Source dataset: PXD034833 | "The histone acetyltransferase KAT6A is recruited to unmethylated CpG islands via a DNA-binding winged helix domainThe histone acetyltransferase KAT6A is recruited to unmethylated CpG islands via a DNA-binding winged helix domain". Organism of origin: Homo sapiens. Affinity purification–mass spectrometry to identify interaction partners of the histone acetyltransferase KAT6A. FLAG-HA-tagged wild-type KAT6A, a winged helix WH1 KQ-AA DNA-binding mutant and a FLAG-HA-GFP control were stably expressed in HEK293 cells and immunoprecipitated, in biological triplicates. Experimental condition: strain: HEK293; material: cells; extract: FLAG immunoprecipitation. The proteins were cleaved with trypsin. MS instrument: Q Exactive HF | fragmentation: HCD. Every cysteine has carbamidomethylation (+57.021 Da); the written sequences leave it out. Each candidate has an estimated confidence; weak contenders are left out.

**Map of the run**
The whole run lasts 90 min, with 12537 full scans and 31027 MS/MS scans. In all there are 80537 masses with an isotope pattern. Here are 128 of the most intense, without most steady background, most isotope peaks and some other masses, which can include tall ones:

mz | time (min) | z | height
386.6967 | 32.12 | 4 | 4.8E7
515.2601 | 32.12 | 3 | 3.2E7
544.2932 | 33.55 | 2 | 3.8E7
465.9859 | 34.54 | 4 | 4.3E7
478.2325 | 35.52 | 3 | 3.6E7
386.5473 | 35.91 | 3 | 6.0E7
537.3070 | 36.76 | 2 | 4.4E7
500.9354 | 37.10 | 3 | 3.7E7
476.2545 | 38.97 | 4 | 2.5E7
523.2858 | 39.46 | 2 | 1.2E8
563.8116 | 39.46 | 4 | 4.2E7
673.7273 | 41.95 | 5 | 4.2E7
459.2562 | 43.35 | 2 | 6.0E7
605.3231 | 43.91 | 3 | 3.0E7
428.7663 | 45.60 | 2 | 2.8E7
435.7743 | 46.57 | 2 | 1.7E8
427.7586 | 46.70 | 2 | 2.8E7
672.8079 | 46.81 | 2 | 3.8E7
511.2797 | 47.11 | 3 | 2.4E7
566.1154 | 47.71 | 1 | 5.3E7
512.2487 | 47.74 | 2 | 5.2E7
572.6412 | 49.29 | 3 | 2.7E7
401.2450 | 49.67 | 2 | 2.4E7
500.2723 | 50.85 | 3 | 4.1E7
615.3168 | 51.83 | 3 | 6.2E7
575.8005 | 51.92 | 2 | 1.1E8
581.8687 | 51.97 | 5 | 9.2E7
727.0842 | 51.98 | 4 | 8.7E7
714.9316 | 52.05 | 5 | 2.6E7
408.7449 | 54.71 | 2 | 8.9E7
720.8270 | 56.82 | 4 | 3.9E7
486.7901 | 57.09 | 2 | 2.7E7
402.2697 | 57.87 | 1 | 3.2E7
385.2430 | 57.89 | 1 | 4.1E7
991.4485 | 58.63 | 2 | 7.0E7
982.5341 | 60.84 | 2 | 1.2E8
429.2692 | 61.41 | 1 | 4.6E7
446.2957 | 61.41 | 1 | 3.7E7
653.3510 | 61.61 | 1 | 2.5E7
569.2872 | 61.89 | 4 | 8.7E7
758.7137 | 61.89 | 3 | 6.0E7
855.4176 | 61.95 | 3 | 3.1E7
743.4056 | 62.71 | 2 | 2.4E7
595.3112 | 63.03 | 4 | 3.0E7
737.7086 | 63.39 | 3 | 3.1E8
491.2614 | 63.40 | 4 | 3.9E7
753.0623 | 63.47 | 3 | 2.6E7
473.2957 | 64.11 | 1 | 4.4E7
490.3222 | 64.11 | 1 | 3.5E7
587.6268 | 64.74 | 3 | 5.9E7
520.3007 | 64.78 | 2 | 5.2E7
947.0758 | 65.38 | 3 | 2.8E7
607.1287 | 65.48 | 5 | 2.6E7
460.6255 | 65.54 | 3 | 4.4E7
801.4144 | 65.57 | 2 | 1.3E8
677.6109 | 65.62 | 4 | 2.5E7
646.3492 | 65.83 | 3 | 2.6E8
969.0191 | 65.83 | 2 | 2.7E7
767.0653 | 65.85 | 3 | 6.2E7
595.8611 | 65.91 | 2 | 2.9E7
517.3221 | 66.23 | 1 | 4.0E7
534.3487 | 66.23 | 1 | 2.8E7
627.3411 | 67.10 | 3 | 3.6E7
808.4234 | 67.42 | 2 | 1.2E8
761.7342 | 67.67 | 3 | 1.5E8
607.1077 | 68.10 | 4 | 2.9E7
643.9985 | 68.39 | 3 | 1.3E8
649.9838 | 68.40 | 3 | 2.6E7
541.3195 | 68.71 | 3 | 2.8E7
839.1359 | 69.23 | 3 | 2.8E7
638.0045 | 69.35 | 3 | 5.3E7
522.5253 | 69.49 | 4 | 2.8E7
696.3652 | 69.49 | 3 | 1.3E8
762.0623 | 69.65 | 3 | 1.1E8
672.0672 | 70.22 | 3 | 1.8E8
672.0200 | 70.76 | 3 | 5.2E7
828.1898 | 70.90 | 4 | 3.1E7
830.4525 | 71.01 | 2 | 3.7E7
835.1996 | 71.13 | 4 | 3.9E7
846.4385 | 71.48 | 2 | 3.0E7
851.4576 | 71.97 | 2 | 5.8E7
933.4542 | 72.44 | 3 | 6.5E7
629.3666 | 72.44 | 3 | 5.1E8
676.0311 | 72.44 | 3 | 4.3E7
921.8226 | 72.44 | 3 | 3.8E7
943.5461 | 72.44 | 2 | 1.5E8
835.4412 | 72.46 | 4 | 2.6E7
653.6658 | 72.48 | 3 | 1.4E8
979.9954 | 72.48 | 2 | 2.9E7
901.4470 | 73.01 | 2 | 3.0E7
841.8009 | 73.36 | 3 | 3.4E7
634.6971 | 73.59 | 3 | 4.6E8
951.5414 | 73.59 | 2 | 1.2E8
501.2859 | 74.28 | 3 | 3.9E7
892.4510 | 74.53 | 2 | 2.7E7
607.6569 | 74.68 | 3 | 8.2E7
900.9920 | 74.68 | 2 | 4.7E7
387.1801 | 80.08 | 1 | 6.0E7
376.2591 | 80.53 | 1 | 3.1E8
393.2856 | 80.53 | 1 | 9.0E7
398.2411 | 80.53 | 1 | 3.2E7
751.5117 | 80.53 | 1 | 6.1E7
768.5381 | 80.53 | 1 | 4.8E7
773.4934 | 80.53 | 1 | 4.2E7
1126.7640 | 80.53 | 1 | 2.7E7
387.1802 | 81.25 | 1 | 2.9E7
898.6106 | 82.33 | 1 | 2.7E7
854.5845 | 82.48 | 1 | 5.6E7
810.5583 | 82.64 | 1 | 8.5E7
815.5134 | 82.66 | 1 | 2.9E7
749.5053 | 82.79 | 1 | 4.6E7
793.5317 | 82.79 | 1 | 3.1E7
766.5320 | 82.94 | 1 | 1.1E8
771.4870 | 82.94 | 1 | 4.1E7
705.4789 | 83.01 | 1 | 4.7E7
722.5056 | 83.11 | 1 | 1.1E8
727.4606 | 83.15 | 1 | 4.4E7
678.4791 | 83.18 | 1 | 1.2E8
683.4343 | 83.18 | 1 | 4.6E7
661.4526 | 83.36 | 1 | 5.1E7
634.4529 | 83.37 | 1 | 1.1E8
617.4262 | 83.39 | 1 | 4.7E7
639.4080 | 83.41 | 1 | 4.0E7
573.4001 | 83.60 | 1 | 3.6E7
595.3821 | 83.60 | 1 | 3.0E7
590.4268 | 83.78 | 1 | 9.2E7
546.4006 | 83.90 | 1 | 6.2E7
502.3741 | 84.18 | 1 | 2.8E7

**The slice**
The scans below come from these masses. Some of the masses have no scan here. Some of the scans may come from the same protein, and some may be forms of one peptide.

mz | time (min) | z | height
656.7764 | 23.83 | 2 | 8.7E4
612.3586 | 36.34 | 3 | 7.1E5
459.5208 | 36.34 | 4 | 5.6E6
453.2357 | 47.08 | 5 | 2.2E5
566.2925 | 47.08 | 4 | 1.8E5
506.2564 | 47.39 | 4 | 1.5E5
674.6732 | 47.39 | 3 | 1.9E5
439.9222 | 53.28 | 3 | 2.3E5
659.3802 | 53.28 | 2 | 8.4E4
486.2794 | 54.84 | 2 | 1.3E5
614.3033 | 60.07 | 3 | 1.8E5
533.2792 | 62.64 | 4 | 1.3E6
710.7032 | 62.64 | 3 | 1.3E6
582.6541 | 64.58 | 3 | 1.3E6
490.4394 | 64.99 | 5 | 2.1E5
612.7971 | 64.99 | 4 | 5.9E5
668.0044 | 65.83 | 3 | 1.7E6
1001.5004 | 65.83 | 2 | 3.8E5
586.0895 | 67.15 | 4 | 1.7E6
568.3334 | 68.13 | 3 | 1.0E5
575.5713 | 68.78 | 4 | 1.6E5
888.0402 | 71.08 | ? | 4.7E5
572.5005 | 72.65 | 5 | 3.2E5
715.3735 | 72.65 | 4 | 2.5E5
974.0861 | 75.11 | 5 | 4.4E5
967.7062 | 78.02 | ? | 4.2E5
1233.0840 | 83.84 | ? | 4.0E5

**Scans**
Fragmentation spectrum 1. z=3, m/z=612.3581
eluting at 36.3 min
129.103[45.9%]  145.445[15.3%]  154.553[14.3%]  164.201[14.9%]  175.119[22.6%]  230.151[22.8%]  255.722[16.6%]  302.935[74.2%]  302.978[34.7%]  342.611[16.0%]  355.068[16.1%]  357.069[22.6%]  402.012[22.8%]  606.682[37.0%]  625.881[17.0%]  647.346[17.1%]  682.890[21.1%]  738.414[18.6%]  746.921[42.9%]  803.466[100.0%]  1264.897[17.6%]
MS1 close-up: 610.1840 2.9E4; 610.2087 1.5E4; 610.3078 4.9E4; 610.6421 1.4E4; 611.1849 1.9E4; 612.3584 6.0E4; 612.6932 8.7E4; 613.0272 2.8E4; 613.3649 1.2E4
Best candidate: TKLQNKEHVIEALRR (confidence 0.90)
Peaks accounted for:
175.12: y1
230.15: b2
606.68: precursor-17^3
625.88: y10^2
682.89: y11^2
738.41: y12-17^2
746.92: y12^2
803.47: y13^2

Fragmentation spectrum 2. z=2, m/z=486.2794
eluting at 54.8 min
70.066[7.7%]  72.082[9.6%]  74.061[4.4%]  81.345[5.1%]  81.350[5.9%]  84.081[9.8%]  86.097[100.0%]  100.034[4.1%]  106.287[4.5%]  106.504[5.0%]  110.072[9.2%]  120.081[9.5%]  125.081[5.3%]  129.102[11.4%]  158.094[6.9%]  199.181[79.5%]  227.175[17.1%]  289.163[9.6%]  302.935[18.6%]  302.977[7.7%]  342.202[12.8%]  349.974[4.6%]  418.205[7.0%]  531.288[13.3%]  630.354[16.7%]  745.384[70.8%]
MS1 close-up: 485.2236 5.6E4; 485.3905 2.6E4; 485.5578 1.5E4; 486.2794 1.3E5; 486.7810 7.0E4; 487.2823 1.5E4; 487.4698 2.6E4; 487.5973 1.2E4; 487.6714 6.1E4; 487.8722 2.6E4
Best candidate: LIDVLENR (confidence 0.99)
Peaks accounted for:
72.08: Imm-V
86.10: Imm-L/I
158.09: y1-17
199.18: a2
227.18: b2
289.16: y2
342.20: b3
418.21: y3
531.29: y4
630.35: y5
745.38: y6

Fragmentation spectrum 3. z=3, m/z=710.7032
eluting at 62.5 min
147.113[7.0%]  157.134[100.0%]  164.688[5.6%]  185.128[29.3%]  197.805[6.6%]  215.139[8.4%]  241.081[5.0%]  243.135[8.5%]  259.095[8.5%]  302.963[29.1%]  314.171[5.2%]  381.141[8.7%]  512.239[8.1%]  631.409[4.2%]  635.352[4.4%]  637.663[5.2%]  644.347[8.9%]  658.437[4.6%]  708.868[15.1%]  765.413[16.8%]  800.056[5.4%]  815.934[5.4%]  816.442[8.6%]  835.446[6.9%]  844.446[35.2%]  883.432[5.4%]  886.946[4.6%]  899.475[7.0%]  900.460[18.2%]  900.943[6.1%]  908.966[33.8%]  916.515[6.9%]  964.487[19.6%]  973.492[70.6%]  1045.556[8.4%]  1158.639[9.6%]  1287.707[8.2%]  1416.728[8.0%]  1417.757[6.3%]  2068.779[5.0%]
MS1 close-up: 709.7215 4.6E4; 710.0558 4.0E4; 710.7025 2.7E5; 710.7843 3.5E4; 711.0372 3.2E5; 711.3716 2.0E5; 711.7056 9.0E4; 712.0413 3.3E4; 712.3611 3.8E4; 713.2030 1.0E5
Best candidate: AIEEGTLEEIEEEVRQKK (confidence 0.99)
Peaks accounted for:
147.11: y1
157.13: a2
185.13: b2
215.14: TL internal
243.14: IE internal
314.17: b3
635.35: y10-18^2
644.35: y10^2
658.44: y5
708.87: y11^2
765.41: y12^2
815.93: y13^2
816.44: y13^2 iso1
835.45: y14-18^2
844.45: y14^2
900.46: y15-17^2
908.97: y15^2
916.52: y7
964.49: y16-18^2
973.49: y16^2
1045.56: y8
1158.64: y9
1416.73: y11

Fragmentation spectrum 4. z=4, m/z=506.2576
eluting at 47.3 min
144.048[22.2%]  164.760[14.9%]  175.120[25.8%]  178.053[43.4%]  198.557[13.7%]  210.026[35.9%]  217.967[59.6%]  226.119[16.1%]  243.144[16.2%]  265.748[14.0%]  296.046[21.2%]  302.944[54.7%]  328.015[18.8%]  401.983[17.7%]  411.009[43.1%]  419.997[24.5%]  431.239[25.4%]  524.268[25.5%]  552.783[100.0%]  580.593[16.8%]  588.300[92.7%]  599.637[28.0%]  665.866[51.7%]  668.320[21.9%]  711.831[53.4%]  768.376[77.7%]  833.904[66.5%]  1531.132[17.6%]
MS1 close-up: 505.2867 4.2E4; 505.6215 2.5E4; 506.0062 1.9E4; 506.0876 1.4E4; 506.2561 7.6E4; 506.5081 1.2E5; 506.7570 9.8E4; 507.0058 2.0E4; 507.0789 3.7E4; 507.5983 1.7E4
Best candidate: INKMLSCAGADRLQTGMR (confidence 0.99)
Peaks accounted for:
175.12: y1
243.14: NK internal
431.24: y7^2
524.27: y9^2
552.78: y10^2
588.30: y11^2
668.32: y12^2
711.83: y13^2
768.38: y14^2
833.90: y15^2

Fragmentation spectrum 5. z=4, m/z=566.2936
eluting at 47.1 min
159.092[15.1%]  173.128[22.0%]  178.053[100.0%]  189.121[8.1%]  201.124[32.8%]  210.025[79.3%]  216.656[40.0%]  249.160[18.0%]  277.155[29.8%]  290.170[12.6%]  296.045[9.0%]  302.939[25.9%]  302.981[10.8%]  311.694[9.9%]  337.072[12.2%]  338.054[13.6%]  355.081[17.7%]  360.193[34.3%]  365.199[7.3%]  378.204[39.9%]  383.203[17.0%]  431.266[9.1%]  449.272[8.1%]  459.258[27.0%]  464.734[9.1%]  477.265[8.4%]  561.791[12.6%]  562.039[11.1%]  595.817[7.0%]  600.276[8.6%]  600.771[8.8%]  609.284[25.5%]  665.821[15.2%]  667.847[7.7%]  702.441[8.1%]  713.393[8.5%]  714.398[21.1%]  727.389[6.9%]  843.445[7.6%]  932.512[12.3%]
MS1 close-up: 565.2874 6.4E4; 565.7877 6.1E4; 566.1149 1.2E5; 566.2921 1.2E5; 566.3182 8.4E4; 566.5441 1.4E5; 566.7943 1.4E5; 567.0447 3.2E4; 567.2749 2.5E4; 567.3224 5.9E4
Best candidate: HRKEVDYSDSLTEKQWLK (confidence 0.90)
Peaks accounted for:
159.09: Imm-W
383.20: b6^2
464.73: b7^2
561.79: precursor-18^4
562.04: precursor-17^4
600.28: b10-18^2
600.77: b10-17^2
609.28: b10^2
665.82: b11^2
667.85: y11^2
702.44: y5
932.51: y7

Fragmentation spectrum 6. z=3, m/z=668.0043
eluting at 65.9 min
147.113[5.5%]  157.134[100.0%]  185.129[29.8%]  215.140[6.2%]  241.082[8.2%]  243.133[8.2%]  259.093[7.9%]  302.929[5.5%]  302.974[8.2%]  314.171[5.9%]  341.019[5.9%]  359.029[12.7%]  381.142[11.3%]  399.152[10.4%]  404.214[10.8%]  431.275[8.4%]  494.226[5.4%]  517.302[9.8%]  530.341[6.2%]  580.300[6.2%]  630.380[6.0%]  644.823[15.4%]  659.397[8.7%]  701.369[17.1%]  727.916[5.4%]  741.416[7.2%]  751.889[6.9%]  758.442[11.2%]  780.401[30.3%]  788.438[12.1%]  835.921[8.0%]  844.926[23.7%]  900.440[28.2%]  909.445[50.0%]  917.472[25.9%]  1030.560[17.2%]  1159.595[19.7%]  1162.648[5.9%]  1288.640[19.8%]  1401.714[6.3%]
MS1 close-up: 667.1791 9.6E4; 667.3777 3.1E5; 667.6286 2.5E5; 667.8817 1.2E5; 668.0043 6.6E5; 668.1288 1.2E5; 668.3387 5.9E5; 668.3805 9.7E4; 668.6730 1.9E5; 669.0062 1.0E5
Relative to scan 3, this peptide measures about 128.10 Da lighter. Shared peaks include scan 3's b2, b3 and y1. Shifted by that mass, divided by the ion's charge: that scan's y5 to 530.34 (y4 here), y8 to 917.47 (y7 here), y9 to 1030.56 (y8 here), y10^2 to 580.30 (y9^2 here), y11 to 1288.64 (y10 here).
Best candidate: AIEEGTLEEIEEEVRQK (confidence 0.99)
Peaks accounted for:
147.11: y1
157.13: a2
185.13: b2
215.14: TL internal
241.08: EE-18 internal
243.13: IE internal
259.09: EE internal
314.17: b3
431.28: y3
530.34: y4
580.30: y9^2
644.82: y10^2
701.37: y11^2
751.89: y12^2
780.40: y13^2
788.44: y6
835.92: y14-18^2
844.93: y14^2
900.44: y7-17
909.45: y15^2
917.47: y7
1030.56: y8
1159.60: y9
1288.64: y10
1401.71: y11

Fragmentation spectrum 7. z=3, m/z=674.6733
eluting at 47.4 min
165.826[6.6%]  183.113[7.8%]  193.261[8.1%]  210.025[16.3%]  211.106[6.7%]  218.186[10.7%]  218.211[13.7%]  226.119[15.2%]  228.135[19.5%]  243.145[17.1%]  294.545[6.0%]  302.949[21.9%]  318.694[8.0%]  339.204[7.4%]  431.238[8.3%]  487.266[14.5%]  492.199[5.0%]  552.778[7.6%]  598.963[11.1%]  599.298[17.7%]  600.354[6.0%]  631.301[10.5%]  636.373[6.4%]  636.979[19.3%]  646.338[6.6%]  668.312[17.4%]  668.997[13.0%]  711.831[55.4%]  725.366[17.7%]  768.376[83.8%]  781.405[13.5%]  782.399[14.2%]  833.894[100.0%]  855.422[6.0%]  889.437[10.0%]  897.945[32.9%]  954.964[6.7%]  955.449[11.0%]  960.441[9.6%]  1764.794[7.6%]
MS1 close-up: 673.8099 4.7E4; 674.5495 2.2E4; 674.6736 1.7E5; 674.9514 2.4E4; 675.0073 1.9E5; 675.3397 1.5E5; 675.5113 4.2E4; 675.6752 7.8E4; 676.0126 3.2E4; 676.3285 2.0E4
Same neutral mass as scan 4, in a different charge state and at about the same time. The peaks in common include that scan's y7^2, y10^2, y12^2, y13^2, y14^2 and y15^2.
Best candidate: INKMLSCAGADRLQTGMR (confidence 0.90)
Peaks accounted for:
211.11: b2-17
228.14: b2
243.15: NK internal
339.20: b3-17
431.24: y7^2
487.27: b4
552.78: y10^2
598.96: y16^3
599.30: y16^3 iso1
600.35: b5
636.98: y17^3
668.31: y12^2
669.00: precursor-17^3
711.83: y13^2
768.38: y14^2
833.89: y15^2
889.44: y16-17^2
897.95: y16^2
954.96: y17^2

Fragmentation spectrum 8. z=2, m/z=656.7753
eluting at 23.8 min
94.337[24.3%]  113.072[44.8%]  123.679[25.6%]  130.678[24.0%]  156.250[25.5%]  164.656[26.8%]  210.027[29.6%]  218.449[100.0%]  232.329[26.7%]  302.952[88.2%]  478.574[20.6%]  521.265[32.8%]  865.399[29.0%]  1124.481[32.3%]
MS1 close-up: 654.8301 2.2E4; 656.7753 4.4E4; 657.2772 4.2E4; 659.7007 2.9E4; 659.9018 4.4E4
Best candidate: GMDGSTNETASSR (confidence 0.90)
Peaks accounted for:
521.27: y5
865.40: y8
1124.48: y11

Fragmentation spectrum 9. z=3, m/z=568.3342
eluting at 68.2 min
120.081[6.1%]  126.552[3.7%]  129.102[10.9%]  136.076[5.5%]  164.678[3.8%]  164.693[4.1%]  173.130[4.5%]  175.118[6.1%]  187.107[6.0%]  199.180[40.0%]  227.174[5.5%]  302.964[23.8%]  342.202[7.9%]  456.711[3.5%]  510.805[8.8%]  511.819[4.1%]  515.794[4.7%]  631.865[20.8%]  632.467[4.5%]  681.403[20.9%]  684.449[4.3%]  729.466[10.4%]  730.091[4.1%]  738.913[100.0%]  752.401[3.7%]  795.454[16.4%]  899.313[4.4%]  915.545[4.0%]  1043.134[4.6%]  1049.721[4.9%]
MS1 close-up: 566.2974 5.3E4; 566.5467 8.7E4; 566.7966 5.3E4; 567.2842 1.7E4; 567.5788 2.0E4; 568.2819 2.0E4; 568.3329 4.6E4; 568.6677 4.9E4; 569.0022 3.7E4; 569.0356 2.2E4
Best candidate: LIDVLENRYLVLSR (confidence 0.90)
Peaks accounted for:
136.08: Imm-Y
175.12: y1
199.18: a2
227.17: b2
342.20: b3
510.81: y8^2
631.87: y10^2
681.40: y11^2
738.91: y12^2
795.45: y13^2

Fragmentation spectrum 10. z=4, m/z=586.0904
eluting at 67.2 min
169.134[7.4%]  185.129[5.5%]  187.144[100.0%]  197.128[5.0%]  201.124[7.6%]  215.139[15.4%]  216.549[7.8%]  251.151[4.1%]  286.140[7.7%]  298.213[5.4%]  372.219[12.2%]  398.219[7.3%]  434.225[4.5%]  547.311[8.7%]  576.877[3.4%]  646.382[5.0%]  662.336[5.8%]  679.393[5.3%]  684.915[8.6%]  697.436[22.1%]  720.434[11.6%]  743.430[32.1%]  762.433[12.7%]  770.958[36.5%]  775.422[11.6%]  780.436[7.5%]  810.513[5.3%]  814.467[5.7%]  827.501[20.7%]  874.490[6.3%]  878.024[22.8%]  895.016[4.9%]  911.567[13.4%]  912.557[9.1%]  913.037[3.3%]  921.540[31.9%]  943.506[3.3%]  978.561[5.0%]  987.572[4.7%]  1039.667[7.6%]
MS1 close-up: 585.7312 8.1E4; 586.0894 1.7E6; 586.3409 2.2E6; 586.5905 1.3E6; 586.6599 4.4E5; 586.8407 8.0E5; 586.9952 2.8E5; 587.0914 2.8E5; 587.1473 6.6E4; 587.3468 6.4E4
Best candidate: TIGDLSTLTASEIKTLPIRSPK (confidence 0.99)
Peaks accounted for:
187.14: a2
197.13: b2-18
201.12: LS internal
215.14: b2
286.14: IGD internal
576.88: y10^2
684.92: y12^2
697.44: y6
720.43: y13^2
770.96: y14^2
827.50: y15^2
878.02: y16^2
911.57: y8
921.54: y17^2
1039.67: y9
Likely co-fragmented peptide: IHFPLATYAPVISAEK/3 at m/z 586.33, with b2 251.15, b3 398.22, y4 434.23, y5 547.31, y6 646.38, b6 679.39, y7 743.43, b7 780.44, y8 814.47, b8 943.51

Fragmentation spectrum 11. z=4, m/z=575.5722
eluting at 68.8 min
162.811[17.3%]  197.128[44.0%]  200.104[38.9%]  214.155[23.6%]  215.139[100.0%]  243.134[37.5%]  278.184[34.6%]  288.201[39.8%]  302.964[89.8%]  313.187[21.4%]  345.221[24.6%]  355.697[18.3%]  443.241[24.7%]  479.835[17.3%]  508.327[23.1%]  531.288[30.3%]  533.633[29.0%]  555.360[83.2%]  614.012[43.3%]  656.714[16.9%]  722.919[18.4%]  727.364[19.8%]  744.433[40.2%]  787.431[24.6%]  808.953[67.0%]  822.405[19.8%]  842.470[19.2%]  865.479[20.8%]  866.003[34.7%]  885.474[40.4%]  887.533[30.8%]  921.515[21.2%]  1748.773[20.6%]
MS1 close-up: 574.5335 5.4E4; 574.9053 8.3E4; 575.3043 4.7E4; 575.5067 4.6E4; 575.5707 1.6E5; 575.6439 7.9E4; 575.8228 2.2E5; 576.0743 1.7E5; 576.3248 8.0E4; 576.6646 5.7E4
Best candidate: ELAQQIEEETIKFGKPLGIR (confidence 0.90)
Peaks accounted for:
200.10: AQ internal
215.14: a2
243.13: b2
278.18: y5^2
288.20: y2
313.19: LAQ internal
345.22: y3
508.33: y9^2
555.36: y5
744.43: y13^2
808.95: y14^2
887.53: y8

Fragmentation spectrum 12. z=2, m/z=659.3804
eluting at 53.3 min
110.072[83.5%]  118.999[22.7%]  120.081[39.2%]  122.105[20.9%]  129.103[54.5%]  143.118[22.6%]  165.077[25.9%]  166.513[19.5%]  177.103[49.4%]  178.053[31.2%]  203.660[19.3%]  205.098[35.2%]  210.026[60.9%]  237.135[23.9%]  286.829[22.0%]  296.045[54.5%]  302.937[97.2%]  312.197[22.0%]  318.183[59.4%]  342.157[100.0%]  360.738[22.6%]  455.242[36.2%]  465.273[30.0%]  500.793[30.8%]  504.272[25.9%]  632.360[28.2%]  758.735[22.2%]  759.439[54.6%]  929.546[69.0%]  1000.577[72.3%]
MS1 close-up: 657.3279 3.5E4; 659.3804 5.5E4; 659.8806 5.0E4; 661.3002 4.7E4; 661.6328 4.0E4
Best candidate: GFIAGIDLKQQK (confidence 0.90)
Peaks accounted for:
120.08: Imm-F
129.10: y1-18
177.10: a2
205.10: b2
318.18: b3
465.27: y8^2
500.79: y9^2
759.44: y6
929.55: y8
1000.58: y9

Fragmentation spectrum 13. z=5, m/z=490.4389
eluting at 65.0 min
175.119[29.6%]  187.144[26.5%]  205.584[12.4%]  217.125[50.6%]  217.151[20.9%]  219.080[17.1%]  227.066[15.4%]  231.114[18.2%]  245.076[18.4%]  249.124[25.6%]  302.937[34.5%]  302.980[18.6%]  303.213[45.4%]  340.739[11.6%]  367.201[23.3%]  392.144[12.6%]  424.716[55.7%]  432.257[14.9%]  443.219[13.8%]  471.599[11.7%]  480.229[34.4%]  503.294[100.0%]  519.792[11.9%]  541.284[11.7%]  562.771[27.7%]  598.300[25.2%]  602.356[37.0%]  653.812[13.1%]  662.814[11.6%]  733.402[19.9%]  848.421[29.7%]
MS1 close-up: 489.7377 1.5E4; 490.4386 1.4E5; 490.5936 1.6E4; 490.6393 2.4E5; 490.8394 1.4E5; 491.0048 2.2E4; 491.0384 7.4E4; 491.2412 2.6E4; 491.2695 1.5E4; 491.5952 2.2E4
Best candidate: KWGFTKFNADEFEDMVAEKR (confidence 0.90)
Peaks accounted for:
175.12: y1
227.07: DE-18 internal
231.11: MV internal
245.08: DE internal
249.12: FT internal
303.21: y2
367.20: y6^2
392.14: DEF internal
424.72: y7^2
432.26: y3
480.23: y8-18^2
503.29: y4
562.77: y9^2
598.30: b10^2
602.36: y5
653.81: b11-18^2
662.81: b11^2
733.40: y6
848.42: y7

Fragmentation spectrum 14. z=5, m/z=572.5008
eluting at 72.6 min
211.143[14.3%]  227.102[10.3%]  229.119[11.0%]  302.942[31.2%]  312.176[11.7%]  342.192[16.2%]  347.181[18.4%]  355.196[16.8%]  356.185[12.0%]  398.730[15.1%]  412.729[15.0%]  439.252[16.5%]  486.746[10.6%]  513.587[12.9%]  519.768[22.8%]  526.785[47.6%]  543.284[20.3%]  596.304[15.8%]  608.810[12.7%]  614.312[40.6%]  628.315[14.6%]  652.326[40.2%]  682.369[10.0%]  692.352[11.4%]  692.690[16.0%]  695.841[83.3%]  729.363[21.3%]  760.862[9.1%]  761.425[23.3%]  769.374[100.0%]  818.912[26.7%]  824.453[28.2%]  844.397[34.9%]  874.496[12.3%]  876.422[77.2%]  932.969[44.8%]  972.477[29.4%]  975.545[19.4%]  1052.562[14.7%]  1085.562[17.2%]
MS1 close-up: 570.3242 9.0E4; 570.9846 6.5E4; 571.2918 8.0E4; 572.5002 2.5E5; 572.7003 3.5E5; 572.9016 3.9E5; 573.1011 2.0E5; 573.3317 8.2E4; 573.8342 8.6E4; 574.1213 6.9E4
Best candidate: AVPEKSTAPLLDVFSSMLKDTTSQHR (confidence 0.99)
Peaks accounted for:
211.14: PL internal
227.10: PE internal
229.12: LD internal
312.18: y2
355.20: PEK internal
356.19: y6-18^2
439.25: PLLD internal
486.75: y8^2
543.28: y9^2
608.81: y10^2
614.31: PEKSTA internal
628.32: y5
652.33: y11^2
692.35: y18^3
692.69: y18^3 iso1
695.84: y12^2
729.36: y6
760.86: y13-17^2
769.37: y13^2
818.91: y14^2
844.40: y7
876.42: y15^2
932.97: y16^2
972.48: y8
1085.56: y9

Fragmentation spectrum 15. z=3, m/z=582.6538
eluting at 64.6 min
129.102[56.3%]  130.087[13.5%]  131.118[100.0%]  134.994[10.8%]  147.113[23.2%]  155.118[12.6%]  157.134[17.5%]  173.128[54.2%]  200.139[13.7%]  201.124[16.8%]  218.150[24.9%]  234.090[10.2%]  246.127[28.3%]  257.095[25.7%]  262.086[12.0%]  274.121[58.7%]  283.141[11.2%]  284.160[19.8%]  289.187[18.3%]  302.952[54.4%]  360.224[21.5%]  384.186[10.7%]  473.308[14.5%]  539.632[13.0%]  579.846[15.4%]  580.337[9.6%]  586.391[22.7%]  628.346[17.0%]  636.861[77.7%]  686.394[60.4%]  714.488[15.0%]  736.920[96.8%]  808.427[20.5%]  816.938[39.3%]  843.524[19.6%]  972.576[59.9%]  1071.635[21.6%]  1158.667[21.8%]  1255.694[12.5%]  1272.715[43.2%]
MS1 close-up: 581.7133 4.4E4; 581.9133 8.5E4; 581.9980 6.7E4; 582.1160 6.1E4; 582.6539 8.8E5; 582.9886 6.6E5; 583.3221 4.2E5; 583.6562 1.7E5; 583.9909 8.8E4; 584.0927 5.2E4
Best candidate: LCTVNSVEEKILAAAK (confidence 0.99)
Peaks accounted for:
129.10: y1-18
130.09: y1-17
147.11: y1
200.14: y2-18
201.12: y2-17
218.15: y2
234.09: CT-28 internal
246.13: a2
262.09: CT internal
274.12: b2
289.19: y3
360.22: y4
473.31: y5
579.85: y11^2
586.39: y6
628.35: y12-17^2
636.86: y12^2
686.39: y13^2
714.49: y7
736.92: y14^2
808.43: y15-17^2
816.94: y15^2
843.52: y8
972.58: y9
1071.64: y10
1158.67: y11
1255.69: y12-17
1272.72: y12

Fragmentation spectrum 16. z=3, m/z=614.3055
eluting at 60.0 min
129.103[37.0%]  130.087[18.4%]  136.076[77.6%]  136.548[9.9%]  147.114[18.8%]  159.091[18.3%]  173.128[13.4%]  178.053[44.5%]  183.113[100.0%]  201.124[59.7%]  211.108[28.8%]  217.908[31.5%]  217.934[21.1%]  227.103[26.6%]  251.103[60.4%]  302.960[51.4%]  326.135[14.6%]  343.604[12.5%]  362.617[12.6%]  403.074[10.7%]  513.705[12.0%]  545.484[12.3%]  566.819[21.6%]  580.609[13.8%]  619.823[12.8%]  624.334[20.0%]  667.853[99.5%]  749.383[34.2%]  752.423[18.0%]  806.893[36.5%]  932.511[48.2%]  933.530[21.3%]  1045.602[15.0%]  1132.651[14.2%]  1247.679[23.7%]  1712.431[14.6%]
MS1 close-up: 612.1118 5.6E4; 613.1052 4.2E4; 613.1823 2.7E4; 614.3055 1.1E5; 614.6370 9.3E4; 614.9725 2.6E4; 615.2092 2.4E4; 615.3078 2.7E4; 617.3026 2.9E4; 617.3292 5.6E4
Best candidate: EVDYSDSLTEKQWLK (confidence 0.99)
Peaks accounted for:
129.10: y1-18
130.09: y1-17
136.08: Imm-Y
147.11: y1
159.09: Imm-W
201.12: a2
211.11: b2-18
251.10: YS internal
326.14: b3-18
566.82: y9^2
624.33: y10^2
667.85: y11^2
749.38: y12^2
806.89: y13^2
932.51: y7
1045.60: y8
1132.65: y9
1247.68: y10

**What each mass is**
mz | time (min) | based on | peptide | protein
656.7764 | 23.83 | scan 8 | GMDGSTNETASSR | RRP15
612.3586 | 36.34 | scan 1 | TKLQNKEHVIEALRR | RPL10
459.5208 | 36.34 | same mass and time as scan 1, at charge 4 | TKLQNKEHVIEALRR | RPL10
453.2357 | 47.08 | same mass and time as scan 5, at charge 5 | HRKEVDYSDSLTEKQWLK | SMARCA4
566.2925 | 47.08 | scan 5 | HRKEVDYSDSLTEKQWLK | SMARCA4
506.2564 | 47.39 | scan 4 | INKMLSCAGADRLQTGMR | RPL10 (or a close relative)
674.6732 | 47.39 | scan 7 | INKMLSCAGADRLQTGMR | RPL10 (or a close relative)
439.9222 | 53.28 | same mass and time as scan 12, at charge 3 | GFIAGIDLKQQK | DDX23
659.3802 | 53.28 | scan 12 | GFIAGIDLKQQK | DDX23
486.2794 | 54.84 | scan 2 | LIDVLENR | DDX23
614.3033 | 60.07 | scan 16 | EVDYSDSLTEKQWLK | SMARCA4
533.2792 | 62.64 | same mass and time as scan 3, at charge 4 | AIEEGTLEEIEEEVRQKK | SMARCA4
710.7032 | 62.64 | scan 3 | AIEEGTLEEIEEEVRQKK | SMARCA4
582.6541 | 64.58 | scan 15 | LCTVNSVEEKILAAAK | SMARCA4 (or a close relative)
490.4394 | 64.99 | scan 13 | KWGFTKFNADEFEDMVAEKR | RPL10
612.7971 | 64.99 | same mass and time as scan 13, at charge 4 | KWGFTKFNADEFEDMVAEKR | RPL10
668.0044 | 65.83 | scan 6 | AIEEGTLEEIEEEVRQK | SMARCA4
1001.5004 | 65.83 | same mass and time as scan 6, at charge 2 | AIEEGTLEEIEEEVRQK | SMARCA4
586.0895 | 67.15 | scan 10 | TIGDLSTLTASEIKTLPIRSPK | RIF1
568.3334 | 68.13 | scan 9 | LIDVLENRYLVLSR | DDX23
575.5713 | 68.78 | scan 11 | ELAQQIEEETIKFGKPLGIR | DDX23
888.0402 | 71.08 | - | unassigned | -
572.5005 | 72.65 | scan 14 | AVPEKSTAPLLDVFSSMLKDTTSQHR | DIDO1
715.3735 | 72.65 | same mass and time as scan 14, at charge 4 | AVPEKSTAPLLDVFSSMLKDTTSQHR | DIDO1
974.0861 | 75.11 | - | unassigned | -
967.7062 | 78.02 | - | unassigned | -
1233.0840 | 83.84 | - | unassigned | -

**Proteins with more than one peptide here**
- Scans 1, 4, 7 and 13: 3 peptides of Large ribosomal subunit protein uL16 (RPL10, P27635). These scans cover residues 99-116, 140-154 and 170-189 of its 214 residues. 1 of the peptides could also come from a close relative.
- Scans 2, 9, 11 and 12: 4 peptides of Probable ATP-dependent RNA helicase DDX23 (DDX23, Q9BUQ8). These scans cover residues 302-313, 479-498 and 529-542 of its 820 residues.
- Scans 3, 5, 6, 15 and 16: 5 peptides of SWI/SNF-related matrix-associated actin-dependent regulator of chromatin subfamily A member 4 (SMARCA4, P51532). These scans cover residues 1204-1219 and 1373-1408 of its 1647 residues. 1 of the peptides could also come from a close relative.